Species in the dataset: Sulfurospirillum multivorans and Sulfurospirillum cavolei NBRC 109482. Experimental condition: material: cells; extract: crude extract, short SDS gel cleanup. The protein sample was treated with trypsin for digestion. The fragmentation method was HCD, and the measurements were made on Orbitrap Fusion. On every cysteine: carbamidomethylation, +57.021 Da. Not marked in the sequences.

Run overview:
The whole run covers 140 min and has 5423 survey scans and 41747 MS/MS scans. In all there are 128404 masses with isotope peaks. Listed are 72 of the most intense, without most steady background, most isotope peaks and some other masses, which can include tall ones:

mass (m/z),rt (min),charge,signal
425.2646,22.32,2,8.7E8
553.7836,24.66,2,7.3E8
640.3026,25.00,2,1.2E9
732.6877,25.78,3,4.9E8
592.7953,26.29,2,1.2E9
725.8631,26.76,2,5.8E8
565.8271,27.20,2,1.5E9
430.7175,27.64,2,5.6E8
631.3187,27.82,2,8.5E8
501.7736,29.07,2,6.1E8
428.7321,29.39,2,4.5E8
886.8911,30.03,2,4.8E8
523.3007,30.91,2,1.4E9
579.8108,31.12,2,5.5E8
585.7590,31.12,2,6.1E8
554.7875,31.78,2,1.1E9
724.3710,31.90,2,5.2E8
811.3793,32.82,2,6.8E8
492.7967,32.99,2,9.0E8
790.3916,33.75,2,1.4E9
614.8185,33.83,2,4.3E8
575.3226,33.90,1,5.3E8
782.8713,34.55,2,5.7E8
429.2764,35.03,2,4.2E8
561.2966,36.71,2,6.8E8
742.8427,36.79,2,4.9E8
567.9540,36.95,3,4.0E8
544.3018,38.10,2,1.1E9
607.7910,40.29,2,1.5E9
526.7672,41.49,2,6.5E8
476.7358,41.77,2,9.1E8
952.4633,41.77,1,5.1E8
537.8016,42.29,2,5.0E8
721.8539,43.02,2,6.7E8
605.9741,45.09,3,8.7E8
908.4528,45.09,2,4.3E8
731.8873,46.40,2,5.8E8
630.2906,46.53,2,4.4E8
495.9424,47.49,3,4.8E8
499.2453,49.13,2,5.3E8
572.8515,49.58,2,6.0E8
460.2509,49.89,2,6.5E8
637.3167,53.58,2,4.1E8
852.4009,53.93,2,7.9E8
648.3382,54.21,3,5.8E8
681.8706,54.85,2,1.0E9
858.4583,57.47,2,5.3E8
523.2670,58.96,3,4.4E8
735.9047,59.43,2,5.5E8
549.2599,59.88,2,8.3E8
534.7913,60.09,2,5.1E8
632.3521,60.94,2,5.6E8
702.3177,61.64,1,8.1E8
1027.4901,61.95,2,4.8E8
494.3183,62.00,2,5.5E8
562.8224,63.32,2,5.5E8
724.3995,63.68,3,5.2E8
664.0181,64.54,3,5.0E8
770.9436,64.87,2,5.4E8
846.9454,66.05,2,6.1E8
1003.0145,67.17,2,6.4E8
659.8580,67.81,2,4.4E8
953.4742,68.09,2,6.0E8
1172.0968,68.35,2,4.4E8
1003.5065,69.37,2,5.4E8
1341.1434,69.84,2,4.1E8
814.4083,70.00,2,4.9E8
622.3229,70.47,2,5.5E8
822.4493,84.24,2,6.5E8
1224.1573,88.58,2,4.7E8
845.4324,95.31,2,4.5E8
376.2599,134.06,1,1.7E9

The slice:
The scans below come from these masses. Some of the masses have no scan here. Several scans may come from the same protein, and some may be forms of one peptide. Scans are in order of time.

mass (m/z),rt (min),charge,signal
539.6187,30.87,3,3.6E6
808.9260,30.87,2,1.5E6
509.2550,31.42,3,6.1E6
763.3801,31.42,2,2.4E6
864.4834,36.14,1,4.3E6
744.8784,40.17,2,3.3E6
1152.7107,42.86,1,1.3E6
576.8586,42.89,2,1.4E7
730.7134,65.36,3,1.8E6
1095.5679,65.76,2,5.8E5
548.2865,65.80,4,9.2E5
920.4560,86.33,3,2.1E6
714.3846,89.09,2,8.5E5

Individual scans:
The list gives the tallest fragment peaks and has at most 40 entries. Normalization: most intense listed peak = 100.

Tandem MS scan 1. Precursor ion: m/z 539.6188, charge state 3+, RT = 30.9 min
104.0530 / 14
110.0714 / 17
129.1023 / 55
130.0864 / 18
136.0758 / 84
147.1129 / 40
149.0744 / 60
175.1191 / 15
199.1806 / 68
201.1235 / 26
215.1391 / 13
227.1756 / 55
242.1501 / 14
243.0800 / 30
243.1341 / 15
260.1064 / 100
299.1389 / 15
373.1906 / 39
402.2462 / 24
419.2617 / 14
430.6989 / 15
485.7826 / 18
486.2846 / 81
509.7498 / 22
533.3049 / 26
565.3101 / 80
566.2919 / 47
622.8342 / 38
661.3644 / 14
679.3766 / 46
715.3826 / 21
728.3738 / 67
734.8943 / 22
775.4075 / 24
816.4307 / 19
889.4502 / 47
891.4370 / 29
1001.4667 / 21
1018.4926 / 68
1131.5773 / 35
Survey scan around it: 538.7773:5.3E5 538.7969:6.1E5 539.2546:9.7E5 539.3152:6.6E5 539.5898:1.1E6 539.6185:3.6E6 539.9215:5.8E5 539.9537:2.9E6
Candidate peptides:
1. MQLLIENNQNSGKK (confidence 99%)
Source protein: Diguanylate cyclase (SMUL_2727, A0AA86DZ46)
Fragment matches: 147.1129 is y1 | 419.2617 is y4 | 533.3049 is y5 | 661.3644 is y6 | 775.4075 is y7 | 889.4502 is y8 | 1018.4926 is y9 | 509.7498 is y9²⁺ | 1131.5773 is y10 | 566.2919 is y10²⁺ | 622.8342 is y11²⁺ | 679.3766 is y12²⁺ | 260.1064 is b2 | 373.1906 is b3 | 129.1023 is y1-H2O | 130.0864 is y1-NH3 | 1001.4667 is y9-NH3 | 734.8943 is y13-NH3²⁺ | 243.0800 is b2-NH3 | 199.1806 is int. LL-CO | 215.1391 is int. IE-CO | 227.1756 is int. LL | 242.1501 is int. QL | 243.1341 is int. IE | 104.0530 is imm(M)

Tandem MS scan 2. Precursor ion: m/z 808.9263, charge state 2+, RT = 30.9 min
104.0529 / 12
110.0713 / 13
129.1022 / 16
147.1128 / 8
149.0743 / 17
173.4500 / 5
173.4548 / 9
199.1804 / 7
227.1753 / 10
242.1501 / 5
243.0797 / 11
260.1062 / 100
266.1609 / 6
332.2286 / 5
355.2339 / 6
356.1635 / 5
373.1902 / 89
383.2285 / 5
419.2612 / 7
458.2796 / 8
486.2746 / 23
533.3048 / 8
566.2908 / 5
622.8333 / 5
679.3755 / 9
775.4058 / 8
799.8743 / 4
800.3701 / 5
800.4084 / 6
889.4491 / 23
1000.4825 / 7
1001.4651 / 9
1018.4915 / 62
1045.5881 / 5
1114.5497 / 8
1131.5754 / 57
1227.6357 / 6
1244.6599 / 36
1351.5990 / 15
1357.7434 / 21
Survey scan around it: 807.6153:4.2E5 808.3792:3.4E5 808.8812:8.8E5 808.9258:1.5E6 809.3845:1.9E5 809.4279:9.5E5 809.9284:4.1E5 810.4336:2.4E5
The same neutral mass as scan 1, in a different charge state and at about the same time. Recurring here: scan 1's y5, y7, y8, y9, y10, y10²⁺, y11²⁺ and y12²⁺.
Candidate peptides:
1. MQLLIENNQNSGKK (confidence 99%)
Source protein: Diguanylate cyclase (SMUL_2727, A0AA86DZ46)
Fragment matches: 147.1128 is y1 | 332.2286 is y3 | 419.2612 is y4 | 533.3048 is y5 | 775.4058 is y7 | 889.4491 is y8 | 1018.4915 is y9 | 1131.5754 is y10 | 566.2908 is y10²⁺ | 1244.6599 is y11 | 622.8333 is y11²⁺ | 1357.7434 is y12 | 679.3755 is y12²⁺ | 260.1062 is b2 | 373.1902 is b3 | 486.2746 is b4 | 129.1022 is y1-H2O | 1000.4825 is y9-H2O | 1001.4651 is y9-NH3 | 1114.5497 is y10-NH3 | 1227.6357 is y11-NH3 | 243.0797 is b2-NH3 | 356.1635 is b3-NH3 | 458.2796 is a4 | 800.4084 is precursor-NH3²⁺ | 199.1804 is int. LL-CO | 227.1753 is int. LL | 242.1501 is int. QL | 355.2339 is int. QLL | 104.0529 is imm(M)

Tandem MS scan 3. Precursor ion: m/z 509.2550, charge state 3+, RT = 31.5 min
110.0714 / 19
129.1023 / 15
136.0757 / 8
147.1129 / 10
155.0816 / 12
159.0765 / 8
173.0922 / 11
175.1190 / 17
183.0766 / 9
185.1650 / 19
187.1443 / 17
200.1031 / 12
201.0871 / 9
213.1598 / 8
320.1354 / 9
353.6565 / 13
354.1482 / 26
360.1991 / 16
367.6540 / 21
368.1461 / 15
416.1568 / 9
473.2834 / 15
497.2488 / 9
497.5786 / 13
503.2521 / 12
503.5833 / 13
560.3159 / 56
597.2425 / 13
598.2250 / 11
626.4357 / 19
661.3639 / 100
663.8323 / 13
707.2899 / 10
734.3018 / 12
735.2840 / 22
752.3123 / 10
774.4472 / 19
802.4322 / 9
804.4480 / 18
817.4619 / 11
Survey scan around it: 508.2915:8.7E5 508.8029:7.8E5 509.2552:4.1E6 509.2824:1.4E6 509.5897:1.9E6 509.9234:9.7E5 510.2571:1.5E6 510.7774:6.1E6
Candidate peptides:
1. QAHYDHLTSLANR (confidence 99%)
Source protein: Diguanylate cyclase (SMUL_2727, A0AA86DZ46)
Fragment matches: 175.1190 is y1 | 360.1991 is y3 | 473.2834 is y4 | 560.3159 is y5 | 661.3639 is y6 | 774.4472 is y7 | 663.8323 is y11²⁺ | 200.1031 is b2 | 752.3123 is b6 | 183.0766 is b2-NH3 | 320.1354 is b3-NH3 | 597.2425 is b5-H2O | 598.2250 is b5-NH3 | 734.3018 is b6-H2O | 735.2840 is b6-NH3 | 367.6540 is b6-H2O²⁺ | 368.1461 is b6-NH3²⁺ | 503.2521 is precursor-H2O³⁺ | 503.5833 is precursor-NH3³⁺ | 416.1568 is int. HYD | 110.0714 is imm(H) | 136.0757 is imm(Y)

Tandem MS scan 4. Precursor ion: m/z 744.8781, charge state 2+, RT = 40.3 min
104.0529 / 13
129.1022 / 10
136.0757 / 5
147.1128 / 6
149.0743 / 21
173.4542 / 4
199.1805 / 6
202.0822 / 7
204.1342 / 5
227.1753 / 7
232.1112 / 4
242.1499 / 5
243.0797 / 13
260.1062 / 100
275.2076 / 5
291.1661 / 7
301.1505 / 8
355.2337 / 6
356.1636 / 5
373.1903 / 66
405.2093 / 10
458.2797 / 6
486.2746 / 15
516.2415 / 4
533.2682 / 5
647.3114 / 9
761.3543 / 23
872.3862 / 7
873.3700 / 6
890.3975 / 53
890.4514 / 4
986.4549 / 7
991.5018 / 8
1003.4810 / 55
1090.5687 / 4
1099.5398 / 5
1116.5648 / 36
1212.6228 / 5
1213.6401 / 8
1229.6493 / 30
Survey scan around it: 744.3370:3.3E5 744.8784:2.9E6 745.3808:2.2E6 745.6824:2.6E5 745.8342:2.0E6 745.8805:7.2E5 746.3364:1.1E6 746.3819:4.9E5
Relative to scan 1, this peptide measures about 128.09 Da lighter. Recurring here: that scan's b2, b3 and y1. Moved by the same mass: scan 1's y4 to 291.1661 (y3 here), y5 to 405.2093 (y4 here), y6 to 533.2682 (y5 here), y7 to 647.3114 (y6 here), y8 to 761.3543 (y7 here).
Candidate peptides:
1. MQLLIENNQNSGK (confidence 99%)
Source protein: Diguanylate cyclase (SMUL_2727, A0AA86DZ46)
Fragment matches: 147.1128 is y1 | 204.1342 is y2 | 291.1661 is y3 | 405.2093 is y4 | 533.2682 is y5 | 647.3114 is y6 | 761.3543 is y7 | 890.3975 is y8 | 1003.4810 is y9 | 1116.5648 is y10 | 1229.6493 is y11 | 260.1062 is b2 | 373.1903 is b3 | 486.2746 is b4 | 129.1022 is y1-H2O | 516.2415 is y5-NH3 | 872.3862 is y8-H2O | 873.3700 is y8-NH3 | 986.4549 is y9-NH3 | 1099.5398 is y10-NH3 | 1212.6228 is y11-NH3 | 243.0797 is b2-NH3 | 356.1636 is b3-NH3 | 232.1112 is a2 | 458.2797 is a4 | 199.1805 is int. LL-CO | 202.0822 is int. NS | 227.1753 is int. LL | 242.1499 is int. QL | 355.2337 is int. QLL | 104.0529 is imm(M)

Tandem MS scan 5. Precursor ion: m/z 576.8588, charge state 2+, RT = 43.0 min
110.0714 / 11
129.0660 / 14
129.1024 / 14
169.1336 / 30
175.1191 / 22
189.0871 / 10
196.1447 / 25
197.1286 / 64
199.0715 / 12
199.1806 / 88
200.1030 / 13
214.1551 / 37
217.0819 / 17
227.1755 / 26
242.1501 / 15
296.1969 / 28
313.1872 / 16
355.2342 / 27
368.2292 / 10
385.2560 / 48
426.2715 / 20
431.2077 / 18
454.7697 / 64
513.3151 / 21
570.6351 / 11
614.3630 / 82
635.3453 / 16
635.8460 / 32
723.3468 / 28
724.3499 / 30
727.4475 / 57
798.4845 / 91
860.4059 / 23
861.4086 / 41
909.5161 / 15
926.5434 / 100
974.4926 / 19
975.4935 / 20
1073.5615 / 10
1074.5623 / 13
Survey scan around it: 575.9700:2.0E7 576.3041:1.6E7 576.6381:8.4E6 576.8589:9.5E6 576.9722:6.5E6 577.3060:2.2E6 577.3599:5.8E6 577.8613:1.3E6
Candidate peptides:
1. LIQAITQPIR (confidence 99%)
Source protein: Diguanylate cyclase (SMUL_2727, A0AA86DZ46)
Fragment matches: 175.1191 is y1 | 385.2560 is y3 | 513.3151 is y4 | 614.3630 is y5 | 727.4475 is y6 | 798.4845 is y7 | 926.5434 is y8 | 227.1755 is b2 | 355.2342 is b3 | 426.2715 is b4 | 368.2292 is y3-NH3 | 909.5161 is y8-NH3 | 454.7697 is y8-H2O²⁺ | 199.1806 is a2 | 200.1030 is int. QA | 214.1551 is int. IQ-CO | 242.1501 is int. IQ | 313.1872 is int. IQA

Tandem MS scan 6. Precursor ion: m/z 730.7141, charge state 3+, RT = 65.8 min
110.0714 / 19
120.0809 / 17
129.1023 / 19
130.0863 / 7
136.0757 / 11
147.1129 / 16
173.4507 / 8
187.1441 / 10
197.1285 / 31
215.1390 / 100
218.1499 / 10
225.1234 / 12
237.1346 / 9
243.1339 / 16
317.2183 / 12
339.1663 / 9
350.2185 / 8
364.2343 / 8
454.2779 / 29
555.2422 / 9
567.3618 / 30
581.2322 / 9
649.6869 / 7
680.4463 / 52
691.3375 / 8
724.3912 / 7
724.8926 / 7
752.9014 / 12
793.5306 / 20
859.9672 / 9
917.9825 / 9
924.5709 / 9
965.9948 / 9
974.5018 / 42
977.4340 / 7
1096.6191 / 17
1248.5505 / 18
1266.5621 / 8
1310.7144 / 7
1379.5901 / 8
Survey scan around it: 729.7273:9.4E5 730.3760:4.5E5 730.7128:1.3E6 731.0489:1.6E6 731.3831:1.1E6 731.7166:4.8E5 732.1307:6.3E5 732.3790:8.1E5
Candidate peptides:
1. EINDTLGHDVGDMILIHVAK (confidence 99%)
Source protein: Diguanylate cyclase (SMUL_2727, A0AA86DZ46)
Fragment matches: 147.1129 is y1 | 218.1499 is y2 | 317.2183 is y3 | 454.2779 is y4 | 567.3618 is y5 | 680.4463 is y6 | 793.5306 is y7 | 924.5709 is y8 | 1096.6191 is y10 | 1310.7144 is y12 | 724.3912 is y13²⁺ | 752.9014 is y14²⁺ | 859.9672 is y16²⁺ | 974.5018 is y18²⁺ | 243.1339 is b2 | 1266.5621 is b12 | 129.1023 is y1-H2O | 130.0863 is y1-NH3 | 965.9948 is y18-NH3²⁺ | 225.1234 is b2-H2O | 339.1663 is b3-H2O | 555.2422 is b5-H2O | 977.4340 is b9-H2O | 1248.5505 is b12-H2O | 1379.5901 is b13-H2O | 215.1390 is a2 | 237.1346 is int. HV | 350.2185 is int. IHV | 364.2343 is int. LIH | 110.0714 is imm(H) | 724.8926 is y13²⁺ 13C

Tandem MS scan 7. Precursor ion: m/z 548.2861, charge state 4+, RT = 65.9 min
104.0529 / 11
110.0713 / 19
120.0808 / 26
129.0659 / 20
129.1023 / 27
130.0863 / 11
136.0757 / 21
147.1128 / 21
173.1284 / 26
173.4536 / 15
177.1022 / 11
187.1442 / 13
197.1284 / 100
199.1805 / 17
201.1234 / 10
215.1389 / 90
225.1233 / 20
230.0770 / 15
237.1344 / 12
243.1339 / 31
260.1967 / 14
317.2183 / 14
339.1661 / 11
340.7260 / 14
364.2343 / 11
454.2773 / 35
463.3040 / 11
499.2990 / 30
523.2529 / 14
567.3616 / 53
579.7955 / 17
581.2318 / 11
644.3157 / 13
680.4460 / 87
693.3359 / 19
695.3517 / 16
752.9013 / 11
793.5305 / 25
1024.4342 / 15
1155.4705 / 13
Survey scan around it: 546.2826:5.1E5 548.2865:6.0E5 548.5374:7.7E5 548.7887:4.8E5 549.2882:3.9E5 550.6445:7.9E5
The same neutral mass as scan 6, in a different charge state and at about the same time. Shared peaks include scan 6's b2, y1, y3, y4, y5, y6, y7 and y14²⁺.
Candidate peptides:
1. EINDTLGHDVGDMILIHVAK (confidence 90%)
Source protein: Diguanylate cyclase (SMUL_2727, A0AA86DZ46)
Fragment matches: 147.1128 is y1 | 317.2183 is y3 | 454.2773 is y4 | 567.3616 is y5 | 680.4460 is y6 | 340.7260 is y6²⁺ | 793.5305 is y7 | 752.9013 is y14²⁺ | 243.1339 is b2 | 129.1023 is y1-H2O | 130.0863 is y1-NH3 | 201.1234 is y2-NH3 | 225.1233 is b2-H2O | 339.1661 is b3-H2O | 215.1389 is a2 | 230.0770 is int. ND | 237.1344 is int. HV | 364.2343 is int. LIH | 463.3040 is int. LIHV | 104.0529 is imm(M) | 110.0713 is imm(H)

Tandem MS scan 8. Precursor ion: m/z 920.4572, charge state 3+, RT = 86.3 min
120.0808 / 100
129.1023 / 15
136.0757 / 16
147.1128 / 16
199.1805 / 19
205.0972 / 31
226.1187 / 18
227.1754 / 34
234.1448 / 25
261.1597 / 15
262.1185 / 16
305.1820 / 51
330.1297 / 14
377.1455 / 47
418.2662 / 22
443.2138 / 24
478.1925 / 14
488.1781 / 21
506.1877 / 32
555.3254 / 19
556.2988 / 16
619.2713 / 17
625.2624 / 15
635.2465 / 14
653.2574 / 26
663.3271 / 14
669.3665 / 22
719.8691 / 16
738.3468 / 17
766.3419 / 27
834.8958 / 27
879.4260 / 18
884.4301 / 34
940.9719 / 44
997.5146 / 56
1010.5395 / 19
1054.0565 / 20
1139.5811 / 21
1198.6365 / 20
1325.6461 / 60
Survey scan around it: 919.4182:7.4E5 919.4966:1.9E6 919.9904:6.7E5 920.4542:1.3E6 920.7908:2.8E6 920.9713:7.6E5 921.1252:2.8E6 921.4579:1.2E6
Candidate peptides:
1. FGGDEFIILVDDIGEENNLNHIASK (confidence 99%)
Source protein: Diguanylate cyclase (SMUL_2727, A0AA86DZ46)
Fragment matches: 147.1128 is y1 | 234.1448 is y2 | 305.1820 is y3 | 418.2662 is y4 | 555.3254 is y5 | 669.3665 is y6 | 1010.5395 is y9 | 1139.5811 is y10 | 1325.6461 is y12 | 663.3271 is y12²⁺ | 719.8691 is y13²⁺ | 834.8958 is y15²⁺ | 884.4301 is y16²⁺ | 940.9719 is y17²⁺ | 997.5146 is y18²⁺ | 1054.0565 is y19²⁺ | 205.0972 is b2 | 262.1185 is b3 | 377.1455 is b4 | 506.1877 is b5 | 653.2574 is b6 | 766.3419 is b7 | 879.4260 is b8 | 129.1023 is y1-H2O | 488.1781 is b5-H2O | 635.2465 is b6-H2O | 478.1925 is a5 | 625.2624 is a6 | 738.3468 is a7 | 199.1805 is int. II-CO | 227.1754 is int. II | 261.1597 is int. FI | 330.1297 is int. VDD | 443.2138 is int. LVDD | 120.0808 is imm(F)

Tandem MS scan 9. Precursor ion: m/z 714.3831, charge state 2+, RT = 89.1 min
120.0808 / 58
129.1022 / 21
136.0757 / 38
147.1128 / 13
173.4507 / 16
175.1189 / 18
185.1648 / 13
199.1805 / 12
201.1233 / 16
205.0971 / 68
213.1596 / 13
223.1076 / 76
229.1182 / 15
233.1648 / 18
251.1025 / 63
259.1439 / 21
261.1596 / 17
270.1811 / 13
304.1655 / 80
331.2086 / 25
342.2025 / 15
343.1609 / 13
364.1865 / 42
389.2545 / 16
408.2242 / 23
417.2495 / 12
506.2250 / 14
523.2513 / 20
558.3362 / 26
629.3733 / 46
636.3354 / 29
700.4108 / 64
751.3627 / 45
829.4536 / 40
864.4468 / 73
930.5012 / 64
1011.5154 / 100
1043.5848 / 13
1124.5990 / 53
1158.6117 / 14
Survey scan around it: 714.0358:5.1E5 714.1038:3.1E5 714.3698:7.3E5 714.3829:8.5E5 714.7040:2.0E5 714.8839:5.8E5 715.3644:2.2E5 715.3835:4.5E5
Candidate peptides:
1. FGVLFLDLDNFK (confidence 99%)
Source protein: Diguanylate cyclase (SMUL_2727, A0AA86DZ46)
Fragment matches: 147.1128 is y1 | 408.2242 is y3 | 523.2513 is y4 | 636.3354 is y5 | 751.3627 is y6 | 864.4468 is y7 | 1011.5154 is y8 | 1124.5990 is y9 | 205.0971 is b2 | 304.1655 is b3 | 417.2495 is b4 | 129.1022 is y1-H2O | 506.2250 is y4-NH3 | 389.2545 is a4 | 185.1648 is int. VL-CO | 201.1233 is int. LD-CO | 213.1596 is int. VL | 229.1182 is int. LD | 233.1648 is int. LF-CO | 261.1596 is int. LF | 270.1811 is int. GVL | 342.2025 is int. LDL | 343.1609 is int. LDN | 120.0808 is imm(F)
Apparently also in the isolation window: SYLIDLNYDITEAANIGVR, 3+, precursor 714.04. Ions: 175.1189 is y1 | 251.1025 is b2 | 331.2086 is y3 | 364.1865 is b3 | 558.3362 is y5 | 629.3733 is y6 | 700.4108 is y7 | 829.4536 is y8 | 930.5012 is y9 | 1043.5848 is y10 | 1158.6117 is y11

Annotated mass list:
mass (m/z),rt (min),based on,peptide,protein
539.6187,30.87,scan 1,MQLLIENNQNSGKK,Diguanylate cyclase (A0AA86DZ46)
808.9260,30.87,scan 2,MQLLIENNQNSGKK,Diguanylate cyclase (A0AA86DZ46)
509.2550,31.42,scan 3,QAHYDHLTSLANR,Diguanylate cyclase (A0AA86DZ46)
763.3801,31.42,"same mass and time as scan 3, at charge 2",QAHYDHLTSLANR,Diguanylate cyclase (A0AA86DZ46)
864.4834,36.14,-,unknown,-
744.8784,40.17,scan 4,MQLLIENNQNSGK,Diguanylate cyclase (A0AA86DZ46)
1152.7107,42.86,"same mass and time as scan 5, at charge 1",LIQAITQPIR,Diguanylate cyclase (A0AA86DZ46)
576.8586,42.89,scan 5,LIQAITQPIR,Diguanylate cyclase (A0AA86DZ46)
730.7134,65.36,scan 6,EINDTLGHDVGDMILIHVAK,Diguanylate cyclase (A0AA86DZ46)
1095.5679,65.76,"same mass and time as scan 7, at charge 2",EINDTLGHDVGDMILIHVAK,Diguanylate cyclase (A0AA86DZ46)
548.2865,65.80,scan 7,EINDTLGHDVGDMILIHVAK,Diguanylate cyclase (A0AA86DZ46)
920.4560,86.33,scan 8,FGGDEFIILVDDIGEENNLNHIASK,Diguanylate cyclase (A0AA86DZ46)
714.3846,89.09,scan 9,FGVLFLDLDNFK,Diguanylate cyclase (A0AA86DZ46)

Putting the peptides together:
- Scans 1, 2, 3, 4, 5, 6, 7, 8 and 9: 7 peptides of Diguanylate cyclase (SMUL_2727, A0AA86DZ46). These scans cover residues 172-184, 191-236 and 251-285 of its 338 residues.